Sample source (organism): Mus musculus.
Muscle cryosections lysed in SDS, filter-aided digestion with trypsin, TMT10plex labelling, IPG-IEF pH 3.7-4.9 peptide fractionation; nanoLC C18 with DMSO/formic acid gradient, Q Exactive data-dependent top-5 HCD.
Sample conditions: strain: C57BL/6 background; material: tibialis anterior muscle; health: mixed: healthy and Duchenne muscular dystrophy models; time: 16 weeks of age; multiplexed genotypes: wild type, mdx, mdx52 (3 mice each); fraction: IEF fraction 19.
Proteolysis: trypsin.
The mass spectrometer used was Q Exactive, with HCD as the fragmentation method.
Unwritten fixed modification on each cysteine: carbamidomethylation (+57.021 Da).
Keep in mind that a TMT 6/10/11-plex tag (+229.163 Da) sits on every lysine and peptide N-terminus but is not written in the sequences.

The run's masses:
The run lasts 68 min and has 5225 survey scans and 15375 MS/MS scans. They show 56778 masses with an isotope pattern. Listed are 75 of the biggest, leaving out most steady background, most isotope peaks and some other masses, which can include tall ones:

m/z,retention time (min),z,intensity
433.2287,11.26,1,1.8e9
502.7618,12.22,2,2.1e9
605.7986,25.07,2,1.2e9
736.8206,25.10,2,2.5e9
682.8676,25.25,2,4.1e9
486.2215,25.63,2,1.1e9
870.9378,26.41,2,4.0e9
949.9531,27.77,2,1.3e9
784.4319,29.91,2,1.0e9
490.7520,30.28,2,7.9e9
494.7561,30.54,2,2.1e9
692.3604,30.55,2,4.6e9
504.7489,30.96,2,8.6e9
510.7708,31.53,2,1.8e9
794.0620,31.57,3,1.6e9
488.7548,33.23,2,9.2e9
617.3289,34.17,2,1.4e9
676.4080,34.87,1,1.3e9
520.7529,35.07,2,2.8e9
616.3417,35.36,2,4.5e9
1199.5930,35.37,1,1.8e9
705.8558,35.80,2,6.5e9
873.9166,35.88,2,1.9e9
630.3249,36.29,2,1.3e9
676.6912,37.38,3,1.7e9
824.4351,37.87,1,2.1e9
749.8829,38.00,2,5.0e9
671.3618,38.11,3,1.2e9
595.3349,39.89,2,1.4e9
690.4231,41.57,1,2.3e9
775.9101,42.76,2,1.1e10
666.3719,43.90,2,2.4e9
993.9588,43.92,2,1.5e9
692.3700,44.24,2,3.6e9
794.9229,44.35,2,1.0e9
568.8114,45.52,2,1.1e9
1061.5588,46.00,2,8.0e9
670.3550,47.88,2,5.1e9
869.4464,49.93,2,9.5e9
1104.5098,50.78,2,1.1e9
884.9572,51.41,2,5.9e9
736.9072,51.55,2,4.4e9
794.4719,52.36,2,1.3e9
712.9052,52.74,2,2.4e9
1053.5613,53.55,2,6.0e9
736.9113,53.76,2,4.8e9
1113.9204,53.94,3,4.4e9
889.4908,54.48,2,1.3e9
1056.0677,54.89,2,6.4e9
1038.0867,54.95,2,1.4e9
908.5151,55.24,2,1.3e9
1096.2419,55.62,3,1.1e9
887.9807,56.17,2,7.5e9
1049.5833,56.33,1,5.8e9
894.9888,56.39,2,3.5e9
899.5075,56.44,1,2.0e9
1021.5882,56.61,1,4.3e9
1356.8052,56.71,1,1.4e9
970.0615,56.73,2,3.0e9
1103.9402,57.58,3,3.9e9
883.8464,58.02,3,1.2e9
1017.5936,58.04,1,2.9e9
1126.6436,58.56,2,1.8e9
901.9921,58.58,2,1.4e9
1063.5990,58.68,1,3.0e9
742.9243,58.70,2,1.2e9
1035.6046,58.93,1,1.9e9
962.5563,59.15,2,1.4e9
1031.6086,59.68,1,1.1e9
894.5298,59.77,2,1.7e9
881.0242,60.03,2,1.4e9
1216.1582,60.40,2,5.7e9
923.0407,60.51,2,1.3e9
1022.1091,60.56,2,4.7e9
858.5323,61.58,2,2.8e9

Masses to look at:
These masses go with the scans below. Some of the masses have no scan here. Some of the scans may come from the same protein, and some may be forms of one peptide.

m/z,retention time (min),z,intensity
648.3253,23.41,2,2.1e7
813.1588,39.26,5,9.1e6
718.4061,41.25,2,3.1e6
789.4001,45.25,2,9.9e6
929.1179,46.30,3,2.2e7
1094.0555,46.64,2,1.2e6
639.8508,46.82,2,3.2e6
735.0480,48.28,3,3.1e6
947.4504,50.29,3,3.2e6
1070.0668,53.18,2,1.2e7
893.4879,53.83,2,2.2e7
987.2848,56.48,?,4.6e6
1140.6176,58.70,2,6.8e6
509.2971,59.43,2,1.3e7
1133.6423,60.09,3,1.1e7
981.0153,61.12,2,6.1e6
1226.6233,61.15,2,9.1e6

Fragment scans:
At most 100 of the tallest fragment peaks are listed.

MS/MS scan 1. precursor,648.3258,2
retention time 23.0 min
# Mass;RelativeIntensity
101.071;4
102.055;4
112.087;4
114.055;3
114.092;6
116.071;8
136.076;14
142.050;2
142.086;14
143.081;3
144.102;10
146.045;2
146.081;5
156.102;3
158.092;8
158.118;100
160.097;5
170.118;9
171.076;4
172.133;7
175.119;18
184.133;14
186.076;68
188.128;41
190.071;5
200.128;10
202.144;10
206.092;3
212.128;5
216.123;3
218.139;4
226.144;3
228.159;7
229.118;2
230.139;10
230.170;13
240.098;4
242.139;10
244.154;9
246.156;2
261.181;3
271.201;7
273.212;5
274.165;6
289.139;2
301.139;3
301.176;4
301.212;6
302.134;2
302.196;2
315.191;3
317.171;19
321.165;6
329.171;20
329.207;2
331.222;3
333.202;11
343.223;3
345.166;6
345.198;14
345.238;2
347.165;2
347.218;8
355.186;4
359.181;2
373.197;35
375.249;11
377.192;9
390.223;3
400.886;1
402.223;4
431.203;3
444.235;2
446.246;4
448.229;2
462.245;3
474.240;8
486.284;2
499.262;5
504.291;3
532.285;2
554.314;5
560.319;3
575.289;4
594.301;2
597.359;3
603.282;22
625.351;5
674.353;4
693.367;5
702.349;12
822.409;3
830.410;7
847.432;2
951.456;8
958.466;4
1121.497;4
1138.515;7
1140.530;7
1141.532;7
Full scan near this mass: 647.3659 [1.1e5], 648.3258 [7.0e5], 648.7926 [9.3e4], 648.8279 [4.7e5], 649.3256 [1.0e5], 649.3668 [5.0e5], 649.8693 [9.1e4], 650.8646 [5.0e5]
Fragment ions:
| m/z | ion |
|---|---|
| 175.119 | y(1) |
| 594.301 | y(4) |
| 693.367 | y(5) |
| 822.409 | y(6) |
| 951.456 | y(7) |
| 345.198 | b(1) |
| 474.240 | b(2) |
| 603.282 | b(3) |
| 702.349 | b(4) |
| 830.410 | b(5) |
| 958.466 | b(6) |
| 158.092 | y(1)-NH3 |
| 448.229 | y(3)-H2O |
| 289.139 | y(4)-NH3²⁺ |
| 446.246 | a(2) |
| 575.289 | a(3) |
| 674.353 | a(4) |
| 101.071 | immonium Q |
| 102.055 | immonium E |
| 112.087 | immonium R-NH3 |
| 136.076 | immonium Y |
| 230.170 | cleaved tag |
Peptide: DEEVQQYR
Match probability: 0.99

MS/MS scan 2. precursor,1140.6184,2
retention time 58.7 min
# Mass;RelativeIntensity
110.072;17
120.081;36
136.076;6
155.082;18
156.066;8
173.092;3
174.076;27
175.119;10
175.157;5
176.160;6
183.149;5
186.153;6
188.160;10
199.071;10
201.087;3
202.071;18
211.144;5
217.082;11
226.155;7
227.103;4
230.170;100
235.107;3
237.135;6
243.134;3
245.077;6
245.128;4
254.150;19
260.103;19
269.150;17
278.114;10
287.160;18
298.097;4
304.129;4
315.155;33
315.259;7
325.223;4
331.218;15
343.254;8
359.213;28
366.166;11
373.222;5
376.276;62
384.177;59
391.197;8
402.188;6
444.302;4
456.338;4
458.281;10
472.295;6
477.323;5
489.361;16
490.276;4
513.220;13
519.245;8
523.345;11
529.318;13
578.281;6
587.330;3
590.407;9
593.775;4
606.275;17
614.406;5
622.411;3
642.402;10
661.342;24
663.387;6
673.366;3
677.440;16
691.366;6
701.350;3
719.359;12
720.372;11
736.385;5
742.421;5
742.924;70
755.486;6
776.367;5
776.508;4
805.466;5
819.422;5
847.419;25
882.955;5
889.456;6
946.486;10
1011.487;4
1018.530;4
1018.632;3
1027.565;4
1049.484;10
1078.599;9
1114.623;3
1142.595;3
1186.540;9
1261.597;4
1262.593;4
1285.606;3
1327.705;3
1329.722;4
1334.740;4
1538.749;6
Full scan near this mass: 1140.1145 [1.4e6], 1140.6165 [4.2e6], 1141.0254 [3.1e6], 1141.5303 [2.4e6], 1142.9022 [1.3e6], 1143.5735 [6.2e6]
Fragment ions:
| m/z | ion |
|---|---|
| 376.276 | y(1) |
| 489.361 | y(2) |
| 590.407 | y(3) |
| 677.440 | y(4) |
| 776.508 | y(5) |
| 1018.632 | y(7) |
| 359.213 | b(1) |
| 519.245 | b(2) |
| 606.275 | b(3) |
| 719.359 | b(4) |
| 847.419 | b(5) |
| 946.486 | b(6) |
| 1261.597 | b(9) |
| 701.350 | b(4)-H2O |
| 331.218 | a(1) |
| 578.281 | a(3) |
| 691.366 | a(4) |
| 819.422 | a(5) |
| 230.170 | cleaved tag |
| 1262.593 | b(9) M+1 |
Peptide: ECSLQVAEDELVSTLK with an M+1 precursor
Match probability: 0.99

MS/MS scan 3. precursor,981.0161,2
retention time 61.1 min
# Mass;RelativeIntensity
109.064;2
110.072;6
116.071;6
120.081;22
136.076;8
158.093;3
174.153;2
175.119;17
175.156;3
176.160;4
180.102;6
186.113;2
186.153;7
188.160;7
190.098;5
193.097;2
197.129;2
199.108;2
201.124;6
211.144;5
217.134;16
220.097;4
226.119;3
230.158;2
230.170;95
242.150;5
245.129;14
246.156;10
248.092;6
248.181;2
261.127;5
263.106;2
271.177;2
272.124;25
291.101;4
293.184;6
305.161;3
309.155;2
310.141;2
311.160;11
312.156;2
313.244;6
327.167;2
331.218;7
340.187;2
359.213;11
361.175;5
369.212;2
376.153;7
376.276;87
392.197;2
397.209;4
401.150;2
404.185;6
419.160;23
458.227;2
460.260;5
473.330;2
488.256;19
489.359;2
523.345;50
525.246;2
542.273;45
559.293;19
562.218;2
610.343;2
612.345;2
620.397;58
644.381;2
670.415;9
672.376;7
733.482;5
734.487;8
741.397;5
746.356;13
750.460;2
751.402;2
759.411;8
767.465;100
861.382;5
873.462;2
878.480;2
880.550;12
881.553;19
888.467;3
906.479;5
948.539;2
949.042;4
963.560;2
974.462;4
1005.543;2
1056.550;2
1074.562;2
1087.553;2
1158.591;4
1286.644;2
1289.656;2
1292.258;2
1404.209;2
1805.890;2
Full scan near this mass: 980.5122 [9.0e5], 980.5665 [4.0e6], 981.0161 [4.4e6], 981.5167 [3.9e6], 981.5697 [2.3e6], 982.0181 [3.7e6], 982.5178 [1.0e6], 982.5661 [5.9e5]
Fragment ions:
| m/z | ion |
|---|---|
| 175.119 | y(1) |
| 542.273 | y(4) |
| 1289.656 | y(11) |
| 359.213 | b(1) |
| 488.256 | b(2) |
| 559.293 | b(3) |
| 672.376 | b(4) |
| 759.411 | b(5) |
| 906.479 | b(6) |
| 1005.543 | b(7) |
| 158.093 | y(1)-NH3 |
| 305.161 | y(2)-NH3 |
| 525.246 | y(4)-NH3 |
| 741.397 | b(5)-H2O |
| 888.467 | b(6)-H2O |
| 1074.562 | b(8)-H2O |
| 331.218 | a(1) |
| 460.260 | a(2) |
| 644.381 | a(4) |
| 878.480 | a(6) |
| 272.124 | internal VDG |
| 120.081 | immonium F |
| 136.076 | immonium Y |
| 230.170 | cleaved tag |
Peptide: EEALSFVSLVDGYFR
Match probability: 0.99

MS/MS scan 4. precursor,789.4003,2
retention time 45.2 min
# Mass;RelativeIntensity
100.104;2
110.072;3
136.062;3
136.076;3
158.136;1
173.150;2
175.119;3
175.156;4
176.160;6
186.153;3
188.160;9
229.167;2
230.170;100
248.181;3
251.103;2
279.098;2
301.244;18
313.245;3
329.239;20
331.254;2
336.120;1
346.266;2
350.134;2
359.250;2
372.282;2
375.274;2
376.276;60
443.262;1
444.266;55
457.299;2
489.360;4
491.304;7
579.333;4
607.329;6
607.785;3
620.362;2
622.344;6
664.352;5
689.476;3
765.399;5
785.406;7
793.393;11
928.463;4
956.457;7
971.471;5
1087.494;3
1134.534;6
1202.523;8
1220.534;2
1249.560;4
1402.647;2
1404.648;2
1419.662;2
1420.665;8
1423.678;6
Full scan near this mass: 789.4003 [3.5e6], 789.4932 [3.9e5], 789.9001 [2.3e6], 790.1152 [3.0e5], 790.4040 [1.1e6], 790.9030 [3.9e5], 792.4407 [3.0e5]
Fragment ions:
| m/z | ion |
|---|---|
| 376.276 | y(1) |
| 491.304 | y(2) |
| 622.344 | y(3) |
| 785.406 | y(4) |
| 971.471 | y(6) |
| 1134.534 | y(7) |
| 1249.560 | y(8) |
| 329.239 | b(1) |
| 444.266 | b(2) |
| 607.329 | b(3) |
| 664.352 | b(4) |
| 793.393 | b(5) |
| 956.457 | b(6) |
| 1087.494 | b(7) |
| 1202.523 | b(8) |
| 359.250 | y(1)-NH3 |
| 301.244 | a(1) |
| 579.333 | a(3) |
| 765.399 | a(5) |
| 928.463 | a(6) |
| 251.103 | internal DY-CO |
| 279.098 | internal DY |
| 336.120 | internal DYG |
| 350.134 | internal YGE |
| 136.076 | immonium Y |
| 230.170 | cleaved tag |
Peptide: VDYGEYMDK
Match probability: 0.99

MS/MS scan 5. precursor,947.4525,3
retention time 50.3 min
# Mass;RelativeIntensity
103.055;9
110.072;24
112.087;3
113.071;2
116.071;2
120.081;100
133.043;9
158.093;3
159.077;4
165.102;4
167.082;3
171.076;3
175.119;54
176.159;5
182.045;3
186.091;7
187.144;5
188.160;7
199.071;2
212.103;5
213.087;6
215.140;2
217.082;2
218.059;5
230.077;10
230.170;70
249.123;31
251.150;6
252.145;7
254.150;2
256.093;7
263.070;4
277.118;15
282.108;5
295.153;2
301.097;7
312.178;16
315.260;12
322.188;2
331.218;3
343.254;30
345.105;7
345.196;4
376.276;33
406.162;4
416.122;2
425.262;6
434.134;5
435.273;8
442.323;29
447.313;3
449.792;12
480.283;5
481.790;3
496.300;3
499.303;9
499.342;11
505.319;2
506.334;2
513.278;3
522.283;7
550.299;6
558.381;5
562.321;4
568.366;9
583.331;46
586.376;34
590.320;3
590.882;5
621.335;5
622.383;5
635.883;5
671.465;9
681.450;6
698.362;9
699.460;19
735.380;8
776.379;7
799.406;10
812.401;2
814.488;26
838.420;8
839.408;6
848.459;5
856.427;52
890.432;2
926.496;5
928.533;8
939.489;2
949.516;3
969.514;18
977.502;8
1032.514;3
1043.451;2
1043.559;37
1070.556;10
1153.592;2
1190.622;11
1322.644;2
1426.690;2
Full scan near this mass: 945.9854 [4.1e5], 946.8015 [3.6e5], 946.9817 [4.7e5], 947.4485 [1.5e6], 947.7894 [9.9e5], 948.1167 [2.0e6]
Fragment ions:
| m/z | ion |
|---|---|
| 175.119 | y(1) |
| 312.178 | y(2) |
| 425.262 | y(3) |
| 496.300 | y(4) |
| 583.331 | y(5) |
| 698.362 | y(6) |
| 799.406 | y(7) |
| 856.427 | y(8) |
| 969.514 | y(9) |
| 1070.556 | y(10) |
| 343.254 | b(1) |
| 442.323 | b(2) |
| 499.342 | b(3) |
| 586.376 | b(4) |
| 699.460 | b(5) |
| 814.488 | b(6) |
| 928.533 | b(7) |
| 1043.559 | b(8) |
| 1190.622 | b(9) |
| 158.093 | y(1)-NH3 |
| 295.153 | y(2)-NH3 |
| 838.420 | y(8)-H2O |
| 839.408 | y(8)-NH3 |
| 1153.592 | y(11)-CH4SO |
| 1426.690 | y(14)-CH4SO |
| 568.366 | b(4)-H2O |
| 681.450 | b(5)-H2O |
| 315.260 | a(1) |
| 558.381 | a(4) |
| 671.465 | a(5) |
| 159.077 | internal GT |
| 187.144 | internal TI-CO |
| 199.071 | internal TD-H2O |
| 215.140 | internal TI |
| 217.082 | internal TD |
| 218.059 | internal CG |
| 230.077 | internal DN |
| 251.150 | internal LH |
| 263.070 | internal DM[Oxidation] |
| 322.188 | internal ALH |
| 345.105 | internal DND |
| 434.134 | internal CGTD |
| 110.072 | immonium H |
| 112.087 | immonium R-NH3 |
| 120.081 | immonium F |
| 133.043 | immonium C(cam) |
| 230.170 | cleaved tag |
Peptide: LVGSIDNDFCGTDM[Oxidation]TIGTDSALHR
Match probability: 0.99

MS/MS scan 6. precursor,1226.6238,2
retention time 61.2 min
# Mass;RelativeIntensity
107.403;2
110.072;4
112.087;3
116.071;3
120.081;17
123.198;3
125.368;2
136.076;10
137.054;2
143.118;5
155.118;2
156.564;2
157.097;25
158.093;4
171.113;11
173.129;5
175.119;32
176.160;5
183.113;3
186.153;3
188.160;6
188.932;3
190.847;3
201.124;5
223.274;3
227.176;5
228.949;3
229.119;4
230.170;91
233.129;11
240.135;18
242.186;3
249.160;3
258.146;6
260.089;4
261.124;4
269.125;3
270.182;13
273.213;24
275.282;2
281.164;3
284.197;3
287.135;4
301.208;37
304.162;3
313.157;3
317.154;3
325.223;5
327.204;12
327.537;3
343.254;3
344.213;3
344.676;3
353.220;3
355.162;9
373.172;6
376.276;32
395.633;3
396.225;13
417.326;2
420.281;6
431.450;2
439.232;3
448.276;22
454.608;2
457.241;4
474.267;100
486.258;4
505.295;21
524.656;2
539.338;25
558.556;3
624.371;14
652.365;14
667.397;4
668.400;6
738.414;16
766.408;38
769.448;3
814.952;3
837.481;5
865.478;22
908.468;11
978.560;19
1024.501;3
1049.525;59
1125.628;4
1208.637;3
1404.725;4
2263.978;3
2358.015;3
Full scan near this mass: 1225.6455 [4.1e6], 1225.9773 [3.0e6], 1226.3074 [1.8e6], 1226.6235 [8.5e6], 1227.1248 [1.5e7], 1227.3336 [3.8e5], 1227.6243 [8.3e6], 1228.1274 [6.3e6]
Fragment ions:
| m/z | ion |
|---|---|
| 175.119 | y(1) |
| 304.162 | y(2) |
| 474.267 | y(4) |
| 1049.525 | y(9) |
| 301.208 | b(1) |
| 448.276 | b(2) |
| 505.295 | b(3) |
| 652.365 | b(4) |
| 766.408 | b(5) |
| 865.478 | b(6) |
| 978.560 | b(7) |
| 1125.628 | b(8) |
| 158.093 | y(1)-NH3 |
| 287.135 | y(2)-NH3 |
| 457.241 | y(4)-NH3 |
| 273.213 | a(1) |
| 420.281 | a(2) |
| 624.371 | a(4) |
| 738.414 | a(5) |
| 837.481 | a(6) |
| 143.118 | internal GI-CO |
| 171.113 | internal GI |
| 173.129 | internal LS-CO |
| 183.113 | internal LS-H2O |
| 201.124 | internal LS |
| 233.129 | internal PY-CO |
| 260.089 | internal SDG |
| 261.124 | internal PY |
| 327.204 | internal NVL |
| 373.172 | internal LSDG |
| 112.087 | immonium R-NH3 |
| 120.081 | immonium F |
| 136.076 | immonium Y |
| 230.170 | cleaved tag |
Peptide: AFGFNVLFYDPYLSDGIER
Match probability: 0.99

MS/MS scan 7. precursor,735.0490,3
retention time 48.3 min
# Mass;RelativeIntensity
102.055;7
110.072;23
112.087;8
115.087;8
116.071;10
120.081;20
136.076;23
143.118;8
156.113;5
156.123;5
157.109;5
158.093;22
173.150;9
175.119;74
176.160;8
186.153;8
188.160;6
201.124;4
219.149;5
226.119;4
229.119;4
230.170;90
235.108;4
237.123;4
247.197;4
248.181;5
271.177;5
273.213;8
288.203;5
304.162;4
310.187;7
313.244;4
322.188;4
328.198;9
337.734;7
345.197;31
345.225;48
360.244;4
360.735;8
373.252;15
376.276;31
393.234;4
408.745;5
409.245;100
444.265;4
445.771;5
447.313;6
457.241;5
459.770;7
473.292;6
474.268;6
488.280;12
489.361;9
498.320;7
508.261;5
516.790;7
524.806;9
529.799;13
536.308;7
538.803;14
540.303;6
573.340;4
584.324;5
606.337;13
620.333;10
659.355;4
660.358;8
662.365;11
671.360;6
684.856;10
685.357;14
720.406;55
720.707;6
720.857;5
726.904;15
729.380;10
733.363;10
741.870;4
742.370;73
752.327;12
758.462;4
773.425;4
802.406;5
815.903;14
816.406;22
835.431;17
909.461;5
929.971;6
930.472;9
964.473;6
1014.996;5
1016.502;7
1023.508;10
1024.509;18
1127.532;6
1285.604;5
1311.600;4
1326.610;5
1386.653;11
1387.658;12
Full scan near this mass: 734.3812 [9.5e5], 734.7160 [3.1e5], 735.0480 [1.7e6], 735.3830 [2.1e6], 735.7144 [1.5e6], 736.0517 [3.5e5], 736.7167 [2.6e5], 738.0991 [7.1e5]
Fragment ions:
| m/z | ion |
|---|---|
| 175.119 | y(1) |
| 288.203 | y(2) |
| 345.225 | y(3) |
| 474.268 | y(4) |
| 573.340 | y(5) |
| 720.406 | y(6) |
| 835.431 | y(7) |
| 964.473 | y(8) |
| 1127.532 | y(9) |
| 1285.604 | y(11) |
| 1386.653 | y(12) |
| 345.197 | b(1) |
| 409.245 | b(3)²⁺ |
| 459.770 | b(4)²⁺ |
| 488.280 | b(5)²⁺ |
| 538.803 | b(6)²⁺ |
| 620.333 | b(7)²⁺ |
| 684.856 | b(8)²⁺ |
| 742.370 | b(9)²⁺ |
| 815.903 | b(10)²⁺ |
| 157.109 | y(1)-H2O |
| 158.093 | y(1)-NH3 |
| 271.177 | y(2)-NH3 |
| 328.198 | y(3)-NH3 |
| 457.241 | y(4)-NH3 |
| 529.799 | b(6)-H2O²⁺ |
| 733.363 | b(9)-H2O²⁺ |
| 201.124 | internal VE-CO |
| 229.119 | internal VE |
| 473.292 | internal KD |
| 102.055 | immonium E |
| 112.087 | immonium R-NH3 |
| 120.081 | immonium F |
| 136.076 | immonium Y |
| 230.170 | cleaved tag |
| 685.357 | b(8)²⁺ M+1 |
| 816.406 | b(10)²⁺ M+1 |
| 1387.658 | y(12) M+1 |
Peptide: N[Deamidated]KDTGTYEDFVEGLR
Match probability: 0.99

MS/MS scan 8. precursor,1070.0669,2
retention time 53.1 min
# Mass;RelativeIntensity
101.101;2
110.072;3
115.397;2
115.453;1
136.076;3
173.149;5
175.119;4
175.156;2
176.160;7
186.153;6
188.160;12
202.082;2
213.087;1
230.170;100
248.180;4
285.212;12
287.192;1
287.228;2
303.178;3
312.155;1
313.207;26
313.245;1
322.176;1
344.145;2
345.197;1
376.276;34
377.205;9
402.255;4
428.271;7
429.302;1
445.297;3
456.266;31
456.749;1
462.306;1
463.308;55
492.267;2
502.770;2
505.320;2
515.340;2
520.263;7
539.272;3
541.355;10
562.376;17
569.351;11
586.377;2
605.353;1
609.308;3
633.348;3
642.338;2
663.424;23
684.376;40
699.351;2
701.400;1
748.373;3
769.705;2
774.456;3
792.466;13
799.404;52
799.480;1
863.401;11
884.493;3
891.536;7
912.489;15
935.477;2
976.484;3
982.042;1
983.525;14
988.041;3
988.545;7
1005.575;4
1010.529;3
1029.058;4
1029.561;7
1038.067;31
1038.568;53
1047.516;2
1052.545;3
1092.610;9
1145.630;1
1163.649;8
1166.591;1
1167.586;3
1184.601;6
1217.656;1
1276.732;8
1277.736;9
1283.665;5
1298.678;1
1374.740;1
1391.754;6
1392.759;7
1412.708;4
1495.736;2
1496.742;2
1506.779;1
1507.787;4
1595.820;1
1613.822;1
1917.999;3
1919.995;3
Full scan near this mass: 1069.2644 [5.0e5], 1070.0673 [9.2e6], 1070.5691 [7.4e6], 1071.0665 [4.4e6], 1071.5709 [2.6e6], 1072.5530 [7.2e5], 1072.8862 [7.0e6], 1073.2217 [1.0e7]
Fragment ions:
| m/z | ion |
|---|---|
| 376.276 | y(1) |
| 463.308 | y(2) |
| 562.376 | y(3) |
| 663.424 | y(4) |
| 792.466 | y(5) |
| 891.536 | y(6) |
| 1005.575 | y(7) |
| 1092.610 | y(8) |
| 1163.649 | y(9) |
| 1276.732 | y(10) |
| 1391.754 | y(11) |
| 1506.779 | y(12) |
| 377.205 | b(1) |
| 520.263 | b(2) |
| 633.348 | b(3) |
| 748.373 | b(4) |
| 863.401 | b(5) |
| 976.484 | b(6) |
| 1047.516 | b(7) |
| 445.297 | y(2)-H2O |
| 774.456 | y(5)-H2O |
| 988.545 | y(7)-NH3 |
| 1145.630 | y(9)-H2O |
| 1374.740 | y(11)-NH3 |
| 456.266 | b(2)-CH4SO |
| 569.351 | b(3)-CH4SO |
| 684.376 | b(4)-CH4SO |
| 799.404 | b(5)-CH4SO |
| 912.489 | b(6)-CH4SO |
| 983.525 | b(7)-CH4SO |
| 1184.601 | b(9)-CH4SO |
| 1283.665 | b(10)-CH4SO |
| 1412.708 | b(11)-CH4SO |
| 492.267 | a(2) |
| 605.353 | a(3) |
| 1038.067 | prec-CH4SO²⁺ |
| 344.145 | internal IDD |
| 230.170 | cleaved tag |
| 1038.568 | prec-CH4SO²⁺ M+1 |
| 1277.736 | y(10) M+1 |
| 1392.759 | y(11) M+1 |
Peptide: M[Oxidation]E[Methyl]IDDLASNVETVSK
Match probability: 0.90

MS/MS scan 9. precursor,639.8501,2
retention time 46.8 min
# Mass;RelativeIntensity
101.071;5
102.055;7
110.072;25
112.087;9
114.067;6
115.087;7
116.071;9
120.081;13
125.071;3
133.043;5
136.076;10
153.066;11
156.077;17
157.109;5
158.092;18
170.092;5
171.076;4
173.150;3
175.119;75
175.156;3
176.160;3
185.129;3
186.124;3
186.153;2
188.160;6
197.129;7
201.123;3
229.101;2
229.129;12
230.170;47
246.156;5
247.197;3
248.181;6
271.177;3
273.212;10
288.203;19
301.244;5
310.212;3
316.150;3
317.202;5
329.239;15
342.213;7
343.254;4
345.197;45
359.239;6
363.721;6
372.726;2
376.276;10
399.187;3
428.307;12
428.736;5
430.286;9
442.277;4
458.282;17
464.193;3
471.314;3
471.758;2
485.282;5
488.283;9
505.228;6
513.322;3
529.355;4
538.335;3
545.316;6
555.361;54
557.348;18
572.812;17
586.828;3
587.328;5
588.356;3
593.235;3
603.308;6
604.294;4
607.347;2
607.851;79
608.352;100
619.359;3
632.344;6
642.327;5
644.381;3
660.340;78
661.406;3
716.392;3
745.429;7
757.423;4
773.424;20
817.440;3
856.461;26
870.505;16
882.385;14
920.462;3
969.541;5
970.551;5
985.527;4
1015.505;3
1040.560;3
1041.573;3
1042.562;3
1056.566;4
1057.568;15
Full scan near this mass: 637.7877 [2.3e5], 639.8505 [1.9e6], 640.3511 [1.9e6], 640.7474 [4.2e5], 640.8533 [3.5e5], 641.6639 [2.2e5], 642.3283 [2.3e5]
Fragment ions:
| m/z | ion |
|---|---|
| 175.119 | y(1) |
| 246.156 | y(2) |
| 359.239 | y(3) |
| 619.359 | y(5) |
| 345.197 | b(1) |
| 458.282 | b(2) |
| 545.316 | b(3) |
| 660.340 | b(4) |
| 773.424 | b(5) |
| 920.462 | b(6) |
| 157.109 | y(1)-H2O |
| 158.092 | y(1)-NH3 |
| 229.129 | y(2)-NH3 |
| 342.213 | y(3)-NH3 |
| 442.277 | y(4)-CH4SO |
| 555.361 | y(5)-CH4SO |
| 757.423 | y(7)-CH4SO |
| 870.505 | y(8)-CH4SO |
| 642.327 | b(4)-H2O |
| 856.461 | b(6)-CH4SO |
| 969.541 | b(7)-CH4SO |
| 317.202 | a(1) |
| 430.286 | a(2) |
| 632.344 | a(4) |
| 745.429 | a(5) |
| 607.851 | prec-CH4SO²⁺ |
| 316.150 | internal ISD |
| 112.087 | immonium R-NH3 |
| 230.170 | cleaved tag |
| 608.352 | prec-CH4SO²⁺ M+1 |
| 970.551 | b(7)-CH4SO M+1 |
Peptide: DISDLM[Oxidation]LAR
Match probability: 0.99

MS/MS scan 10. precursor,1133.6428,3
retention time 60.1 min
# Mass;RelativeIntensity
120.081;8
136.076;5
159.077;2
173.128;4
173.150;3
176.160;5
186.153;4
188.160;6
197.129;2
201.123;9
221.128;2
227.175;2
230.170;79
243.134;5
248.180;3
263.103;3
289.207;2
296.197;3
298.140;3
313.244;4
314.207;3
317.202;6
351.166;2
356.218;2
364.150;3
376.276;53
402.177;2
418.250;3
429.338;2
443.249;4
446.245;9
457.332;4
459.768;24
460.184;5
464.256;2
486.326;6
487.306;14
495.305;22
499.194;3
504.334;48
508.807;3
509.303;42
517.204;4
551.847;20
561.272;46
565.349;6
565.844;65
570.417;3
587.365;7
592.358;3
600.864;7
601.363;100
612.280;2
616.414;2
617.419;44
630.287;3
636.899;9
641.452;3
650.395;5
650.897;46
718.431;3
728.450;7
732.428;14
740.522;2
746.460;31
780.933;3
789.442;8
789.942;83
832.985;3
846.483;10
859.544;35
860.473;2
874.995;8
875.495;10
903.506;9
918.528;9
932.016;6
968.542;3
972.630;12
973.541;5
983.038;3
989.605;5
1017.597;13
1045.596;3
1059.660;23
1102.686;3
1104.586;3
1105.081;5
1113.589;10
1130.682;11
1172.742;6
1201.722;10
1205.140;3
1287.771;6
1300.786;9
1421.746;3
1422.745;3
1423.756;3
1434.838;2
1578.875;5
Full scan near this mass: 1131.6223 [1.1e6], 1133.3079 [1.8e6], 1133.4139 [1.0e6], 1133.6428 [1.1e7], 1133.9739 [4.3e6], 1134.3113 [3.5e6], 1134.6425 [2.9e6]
Fragment ions:
| m/z | ion |
|---|---|
| 376.276 | y(1) |
| 504.334 | y(2) |
| 617.419 | y(3) |
| 746.460 | y(4) |
| 859.544 | y(5) |
| 972.630 | y(6) |
| 1059.660 | y(7) |
| 1172.742 | y(8) |
| 1287.771 | y(9) |
| 1434.838 | y(10) |
| 317.202 | b(1) |
| 446.245 | b(2) |
| 561.272 | b(3) |
| 918.528 | b(4) |
| 459.768 | b(4)²⁺ |
| 1017.597 | b(5) |
| 509.303 | b(5)²⁺ |
| 1130.682 | b(6) |
| 565.844 | b(6)²⁺ |
| 1201.722 | b(7) |
| 601.363 | b(7)²⁺ |
| 1300.786 | b(8) |
| 650.897 | b(8)²⁺ |
| 732.428 | b(9)²⁺ |
| 1578.875 | b(10) |
| 789.942 | b(10)²⁺ |
| 846.483 | b(11)²⁺ |
| 874.995 | b(12)²⁺ |
| 903.506 | b(13)²⁺ |
| 932.016 | b(14)²⁺ |
| 1113.589 | b(17)²⁺ |
| 486.326 | y(2)-H2O |
| 487.306 | y(2)-NH3 |
| 728.450 | y(4)-H2O |
| 592.358 | b(7)-H2O²⁺ |
| 780.933 | b(10)-H2O²⁺ |
| 973.541 | b(15)-H2O²⁺ |
| 1104.586 | b(17)-H2O²⁺ |
| 1105.081 | b(17)-NH3²⁺ |
| 1205.140 | b(19)-NH3²⁺ |
| 289.207 | a(1) |
| 418.250 | a(2) |
| 989.605 | a(5) |
| 1102.686 | a(6) |
| 159.077 | internal GT |
| 173.128 | internal IS-CO |
| 201.123 | internal IS |
| 227.175 | internal IL |
| 243.134 | internal LE |
| 263.103 | internal FD |
| 296.197 | internal ISI-H2O |
| 314.207 | internal ISI |
| 356.218 | internal ILE |
| 364.150 | internal TFD |
| 429.338 | internal KV-CO |
| 443.249 | internal SILE |
| 457.332 | internal KV |
| 570.417 | internal KVI |
| 641.452 | internal KVIA |
| 120.081 | immonium F |
| 136.076 | immonium Y |
| 230.170 | cleaved tag |
| 875.495 | b(12)²⁺ M+1 |
Peptide: SEDKVIAVYDLGGGTFDISILEIQK with an M+1 precursor
Match probability: 0.99

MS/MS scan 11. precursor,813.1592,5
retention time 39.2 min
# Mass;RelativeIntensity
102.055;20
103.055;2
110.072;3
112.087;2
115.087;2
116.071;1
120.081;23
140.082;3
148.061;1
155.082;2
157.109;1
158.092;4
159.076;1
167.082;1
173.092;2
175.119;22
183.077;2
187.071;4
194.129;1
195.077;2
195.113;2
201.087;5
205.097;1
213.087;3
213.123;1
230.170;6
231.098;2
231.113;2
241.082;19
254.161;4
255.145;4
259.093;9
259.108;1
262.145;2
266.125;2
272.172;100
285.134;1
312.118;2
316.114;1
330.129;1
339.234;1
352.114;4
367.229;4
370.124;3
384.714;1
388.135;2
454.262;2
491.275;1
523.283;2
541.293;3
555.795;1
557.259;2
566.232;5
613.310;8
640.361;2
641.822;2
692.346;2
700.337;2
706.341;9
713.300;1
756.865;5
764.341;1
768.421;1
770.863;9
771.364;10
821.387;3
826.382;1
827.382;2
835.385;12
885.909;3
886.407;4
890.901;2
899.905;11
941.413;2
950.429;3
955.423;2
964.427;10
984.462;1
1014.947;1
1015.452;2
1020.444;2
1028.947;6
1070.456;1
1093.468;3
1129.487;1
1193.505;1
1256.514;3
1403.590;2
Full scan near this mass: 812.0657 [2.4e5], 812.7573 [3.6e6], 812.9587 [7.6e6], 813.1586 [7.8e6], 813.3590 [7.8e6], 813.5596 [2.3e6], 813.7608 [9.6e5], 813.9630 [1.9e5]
Fragment ions:
| m/z | ion |
|---|---|
| 175.119 | y(1) |
| 272.172 | y(2) |
| 700.337 | y(6) |
| 984.462 | y(8) |
| 764.341 | y(13)²⁺ |
| 367.229 | b(1) |
| 454.262 | b(2) |
| 541.293 | b(3) |
| 640.361 | b(4) |
| 768.421 | b(5) |
| 384.714 | b(5)²⁺ |
| 491.275 | b(7)²⁺ |
| 555.795 | b(8)²⁺ |
| 613.310 | b(9)²⁺ |
| 641.822 | b(10)²⁺ |
| 706.341 | b(11)²⁺ |
| 770.863 | b(12)²⁺ |
| 835.385 | b(13)²⁺ |
| 557.259 | b(13)³⁺ |
| 899.905 | b(14)²⁺ |
| 964.427 | b(15)²⁺ |
| 1028.947 | b(16)²⁺ |
| 1093.468 | b(17)²⁺ |
| 1193.505 | b(19)²⁺ |
| 157.109 | y(1)-H2O |
| 158.092 | y(1)-NH3 |
| 254.161 | y(2)-H2O |
| 255.145 | y(2)-NH3 |
| 523.283 | b(3)-H2O |
| 262.145 | b(3)-H2O²⁺ |
| 826.382 | b(13)-H2O²⁺ |
| 890.901 | b(14)-H2O²⁺ |
| 955.423 | b(15)-H2O²⁺ |
| 1020.444 | b(16)-NH3²⁺ |
| 339.234 | a(1) |
| 159.076 | internal GE-CO |
| 173.092 | internal EA-CO |
| 183.077 | internal EA-H2O |
| 187.071 | internal GE |
| 201.087 | internal EA |
| 205.097 | internal FG |
| 213.087 | internal DP |
| 231.098 | internal EE-CO |
| 241.082 | internal EE-H2O |
| 259.093 | internal EE |
| 266.125 | internal HQ |
| 285.134 | internal FH |
| 312.118 | internal EEA-H2O |
| 316.114 | internal GEE |
| 330.129 | internal EEA |
| 370.124 | internal EEE-H2O |
| 388.135 | internal EEE |
| 102.055 | immonium E |
| 110.072 | immonium H |
| 112.087 | immonium R-NH3 |
| 120.081 | immonium F |
| 230.170 | cleaved tag |
| 771.364 | b(12)²⁺ M+1 |
Peptide: HSSVQGREN[Deamidated]GEEEEEEEAEFGEEDLFHQQGDPR with an M+2 precursor
Match probability: 0.90

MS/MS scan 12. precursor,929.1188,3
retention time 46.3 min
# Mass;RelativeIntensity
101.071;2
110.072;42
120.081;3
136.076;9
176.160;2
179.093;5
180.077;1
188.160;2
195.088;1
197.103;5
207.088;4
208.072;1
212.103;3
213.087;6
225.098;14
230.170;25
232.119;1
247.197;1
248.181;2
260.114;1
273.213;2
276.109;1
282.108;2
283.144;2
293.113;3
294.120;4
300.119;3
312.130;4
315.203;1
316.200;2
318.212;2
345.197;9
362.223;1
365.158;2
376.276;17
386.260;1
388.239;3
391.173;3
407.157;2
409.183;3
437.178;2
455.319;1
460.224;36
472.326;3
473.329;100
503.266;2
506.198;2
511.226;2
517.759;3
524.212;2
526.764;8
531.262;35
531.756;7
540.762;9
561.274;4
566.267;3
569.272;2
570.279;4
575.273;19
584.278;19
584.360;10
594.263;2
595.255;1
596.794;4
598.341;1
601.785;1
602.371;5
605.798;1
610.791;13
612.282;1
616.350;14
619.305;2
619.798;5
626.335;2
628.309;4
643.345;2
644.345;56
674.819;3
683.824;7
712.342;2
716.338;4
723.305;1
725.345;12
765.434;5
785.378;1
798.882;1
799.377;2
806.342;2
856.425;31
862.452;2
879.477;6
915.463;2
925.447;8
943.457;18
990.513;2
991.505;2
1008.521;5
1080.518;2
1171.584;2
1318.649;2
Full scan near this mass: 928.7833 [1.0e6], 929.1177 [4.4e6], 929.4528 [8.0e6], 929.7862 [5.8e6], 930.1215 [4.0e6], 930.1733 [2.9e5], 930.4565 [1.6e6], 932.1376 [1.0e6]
Fragment ions:
| m/z | ion |
|---|---|
| 376.276 | y(1) |
| 473.329 | y(2) |
| 602.371 | y(3) |
| 765.434 | y(4) |
| 879.477 | y(5) |
| 1008.521 | y(6) |
| 1171.584 | y(7) |
| 1318.649 | y(8) |
| 345.197 | b(1) |
| 460.224 | b(2) |
| 531.262 | b(3) |
| 644.345 | b(4) |
| 856.425 | b(6) |
| 943.457 | b(7) |
| 1080.518 | b(8) |
| 540.762 | b(8)²⁺ |
| 584.278 | b(9)²⁺ |
| 619.798 | b(10)²⁺ |
| 683.824 | b(11)²⁺ |
| 455.319 | y(2)-H2O |
| 584.360 | y(3)-H2O |
| 862.452 | y(5)-NH3 |
| 990.513 | y(6)-H2O |
| 626.335 | b(4)-H2O |
| 925.447 | b(7)-H2O |
| 531.756 | b(8)-H2O²⁺ |
| 575.273 | b(9)-H2O²⁺ |
| 610.791 | b(10)-H2O²⁺ |
| 674.819 | b(11)-H2O²⁺ |
| 725.345 | b(12)-H2O²⁺ |
| 798.882 | b(13)-H2O²⁺ |
| 799.377 | b(13)-NH3²⁺ |
| 503.266 | a(3) |
| 616.350 | a(4) |
| 915.463 | a(7) |
| 197.103 | internal SH-CO |
| 207.088 | internal SH-H2O |
| 213.087 | internal PD |
| 225.098 | internal SH |
| 282.108 | internal PDS-H2O |
| 293.113 | internal YE |
| 294.120 | internal SHS-H2O |
| 300.119 | internal PDS |
| 312.130 | internal SHS |
| 407.157 | internal YEN |
| 437.178 | internal PDSH |
| 524.212 | internal PDSHS |
| 101.071 | immonium Q |
| 110.072 | immonium H |
| 120.081 | immonium F |
| 136.076 | immonium Y |
| 230.170 | cleaved tag |
Peptide: DDALPDSHSAQTFYENYEPK
Match probability: 0.99

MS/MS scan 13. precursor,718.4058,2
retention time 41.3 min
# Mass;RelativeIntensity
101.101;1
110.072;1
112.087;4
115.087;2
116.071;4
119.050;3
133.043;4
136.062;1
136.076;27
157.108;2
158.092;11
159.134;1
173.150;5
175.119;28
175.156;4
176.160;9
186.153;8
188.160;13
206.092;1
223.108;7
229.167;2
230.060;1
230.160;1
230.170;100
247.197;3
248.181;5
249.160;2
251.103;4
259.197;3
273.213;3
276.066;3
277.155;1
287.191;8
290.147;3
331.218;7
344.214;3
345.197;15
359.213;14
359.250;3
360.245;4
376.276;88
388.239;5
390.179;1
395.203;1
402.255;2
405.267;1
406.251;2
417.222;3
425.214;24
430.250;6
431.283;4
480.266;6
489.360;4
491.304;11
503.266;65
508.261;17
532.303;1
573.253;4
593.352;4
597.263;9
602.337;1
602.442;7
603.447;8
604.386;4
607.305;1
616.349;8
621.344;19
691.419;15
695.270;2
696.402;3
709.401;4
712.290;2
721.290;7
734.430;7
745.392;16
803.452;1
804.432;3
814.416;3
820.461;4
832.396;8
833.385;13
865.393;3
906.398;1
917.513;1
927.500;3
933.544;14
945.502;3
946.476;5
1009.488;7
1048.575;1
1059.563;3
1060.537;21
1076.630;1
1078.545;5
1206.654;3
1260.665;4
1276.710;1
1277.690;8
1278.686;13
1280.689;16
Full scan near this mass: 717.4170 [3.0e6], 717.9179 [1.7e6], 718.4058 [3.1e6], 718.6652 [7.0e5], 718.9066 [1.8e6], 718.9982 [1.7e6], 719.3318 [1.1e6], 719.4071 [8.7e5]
Fragment ions:
| m/z | ion |
|---|---|
| 376.276 | y(1) |
| 491.304 | y(2) |
| 604.386 | y(3) |
| 691.419 | y(4) |
| 820.461 | y(5) |
| 933.544 | y(6) |
| 1048.575 | y(7) |
| 287.191 | b(1) |
| 388.239 | b(2) |
| 503.266 | b(3) |
| 616.349 | b(4) |
| 745.392 | b(5) |
| 945.502 | b(7) |
| 1060.537 | b(8) |
| 359.250 | y(1)-NH3 |
| 814.416 | b(6)-H2O |
| 927.500 | b(7)-H2O |
| 259.197 | a(1) |
| 360.245 | a(2) |
| 917.513 | a(7) |
| 709.401 | prec-H2O²⁺ |
| 230.170 | cleaved tag |
Peptide: GTDLESLDK
Match probability: 0.99

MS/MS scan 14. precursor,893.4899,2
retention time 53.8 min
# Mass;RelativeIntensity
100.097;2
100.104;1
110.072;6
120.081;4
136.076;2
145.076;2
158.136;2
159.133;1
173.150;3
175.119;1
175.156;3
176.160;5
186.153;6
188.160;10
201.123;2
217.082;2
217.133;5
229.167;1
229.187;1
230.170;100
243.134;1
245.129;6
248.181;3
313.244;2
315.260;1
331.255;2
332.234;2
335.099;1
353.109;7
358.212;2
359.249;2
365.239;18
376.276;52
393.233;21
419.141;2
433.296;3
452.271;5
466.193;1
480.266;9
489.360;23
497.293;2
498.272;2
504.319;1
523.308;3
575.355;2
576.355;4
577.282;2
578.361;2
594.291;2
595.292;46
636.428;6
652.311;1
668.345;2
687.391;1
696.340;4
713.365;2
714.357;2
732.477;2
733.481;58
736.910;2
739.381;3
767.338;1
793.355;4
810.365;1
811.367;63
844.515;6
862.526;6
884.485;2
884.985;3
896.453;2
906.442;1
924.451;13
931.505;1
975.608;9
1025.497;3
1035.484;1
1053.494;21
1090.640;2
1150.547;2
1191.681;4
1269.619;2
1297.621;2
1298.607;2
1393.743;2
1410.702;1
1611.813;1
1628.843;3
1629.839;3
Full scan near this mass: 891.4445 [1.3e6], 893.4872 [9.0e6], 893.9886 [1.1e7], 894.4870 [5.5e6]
Fragment ions:
| m/z | ion |
|---|---|
| 376.276 | y(1) |
| 489.360 | y(2) |
| 636.428 | y(3) |
| 733.481 | y(4) |
| 862.526 | y(5) |
| 975.608 | y(6) |
| 1090.640 | y(7) |
| 1191.681 | y(8) |
| 1393.743 | y(10) |
| 393.233 | b(1) |
| 480.266 | b(2) |
| 595.292 | b(3) |
| 696.340 | b(4) |
| 811.367 | b(5) |
| 924.451 | b(6) |
| 1053.494 | b(7) |
| 1150.547 | b(8) |
| 1297.621 | b(9) |
| 1410.702 | b(10) |
| 359.249 | y(1)-NH3 |
| 844.515 | y(5)-H2O |
| 577.282 | b(3)-H2O |
| 793.355 | b(5)-H2O |
| 906.442 | b(6)-H2O |
| 1035.484 | b(7)-H2O |
| 365.239 | a(1) |
| 452.271 | a(2) |
| 668.345 | a(4) |
| 896.453 | a(6) |
| 1025.497 | a(7) |
| 1269.619 | a(9) |
| 884.485 | prec-H2O²⁺ |
| 217.082 | internal DT |
| 217.133 | internal PF-CO |
| 243.134 | internal IE |
| 245.129 | internal PF |
| 358.212 | internal PFL |
| 419.141 | internal SDTD |
| 120.081 | immonium F |
| 136.076 | immonium Y |
| 230.170 | cleaved tag |
| 884.985 | prec-H2O²⁺ M+1 |
Peptide: YSDTDIEPFLK
Match probability: 0.99

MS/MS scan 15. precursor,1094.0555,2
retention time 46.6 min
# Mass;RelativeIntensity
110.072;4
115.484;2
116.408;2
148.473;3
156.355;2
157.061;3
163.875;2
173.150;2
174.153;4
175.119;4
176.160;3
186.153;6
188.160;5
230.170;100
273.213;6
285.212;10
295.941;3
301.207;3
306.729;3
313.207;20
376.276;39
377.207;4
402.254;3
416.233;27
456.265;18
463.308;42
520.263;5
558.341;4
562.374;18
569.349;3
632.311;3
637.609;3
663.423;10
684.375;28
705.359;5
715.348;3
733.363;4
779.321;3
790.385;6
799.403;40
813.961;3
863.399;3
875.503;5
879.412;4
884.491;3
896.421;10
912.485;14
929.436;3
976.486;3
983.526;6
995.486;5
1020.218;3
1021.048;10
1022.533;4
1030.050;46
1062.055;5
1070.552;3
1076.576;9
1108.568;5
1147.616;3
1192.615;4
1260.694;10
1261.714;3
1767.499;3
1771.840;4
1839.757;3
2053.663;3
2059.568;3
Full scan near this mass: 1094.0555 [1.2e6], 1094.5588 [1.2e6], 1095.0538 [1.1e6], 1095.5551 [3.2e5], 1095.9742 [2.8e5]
Fragment ions:
| m/z | ion |
|---|---|
| 175.119 | y(1) |
| 705.359 | y(7) |
| 879.412 | y(9) |
| 1192.615 | y(12) |
| 1771.840 | y(17) |
| 301.207 | b(1) |
| 416.233 | b(2) |
| 632.311 | b(4) |
| 733.363 | b(5) |
| 896.421 | b(6) |
| 995.486 | b(7) |
| 1108.568 | b(8) |
| 715.348 | b(5)-H2O |
| 273.213 | a(1) |
| 230.170 | cleaved tag |
Peptide: ADESTYVLVTSSGSGVTER
Match probability: 0.90

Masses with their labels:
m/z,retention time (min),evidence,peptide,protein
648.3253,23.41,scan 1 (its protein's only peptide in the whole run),DEEVQQYR,Sync (rests on one peptide)
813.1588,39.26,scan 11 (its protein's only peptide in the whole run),HSSVQGREN[Deamidated]GEEEEEEEAEFGEEDLFHQQGDPR with an M+2 precursor,Lmnb2 (rests on one peptide)
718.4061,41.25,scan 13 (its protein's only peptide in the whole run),GTDLESLDK,Yme1l1 (rests on one peptide)
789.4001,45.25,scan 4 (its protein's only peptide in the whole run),VDYGEYMDK,Ssbp1 (rests on one peptide)
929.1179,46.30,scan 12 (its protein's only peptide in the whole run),DDALPDSHSAQTFYENYEPK,Phkg1 (rests on one peptide)
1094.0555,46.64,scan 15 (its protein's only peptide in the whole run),ADESTYVLVTSSGSGVTER,Ifih1 (rests on one peptide)
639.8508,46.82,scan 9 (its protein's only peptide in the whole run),DISDLM[Oxidation]LAR,Arhgef11 (rests on one peptide)
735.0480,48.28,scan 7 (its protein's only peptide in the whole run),N[Deamidated]KDTGTYEDFVEGLR,Myl3 (rests on one peptide)
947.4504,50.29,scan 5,LVGSIDNDFCGTDM[Oxidation]TIGTDSALHR,Pfkm (or a close relative)
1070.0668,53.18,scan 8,M[Oxidation]E[Methyl]IDDLASNVETVSK,Myh2
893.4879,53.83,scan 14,YSDTDIEPFLK,Ckap5
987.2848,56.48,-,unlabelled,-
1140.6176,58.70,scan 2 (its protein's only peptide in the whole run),ECSLQVAEDELVSTLK with an M+1 precursor,Ubl4a (rests on one peptide)
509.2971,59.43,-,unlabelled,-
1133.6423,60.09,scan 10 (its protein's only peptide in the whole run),SEDKVIAVYDLGGGTFDISILEIQK with an M+1 precursor,Hspa9 (rests on one peptide)
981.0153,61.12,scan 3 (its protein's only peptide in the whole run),EEALSFVSLVDGYFR,Jak1 (rests on one peptide)
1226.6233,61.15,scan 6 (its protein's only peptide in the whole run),AFGFNVLFYDPYLSDGIER,Ctbp1 (rests on one peptide)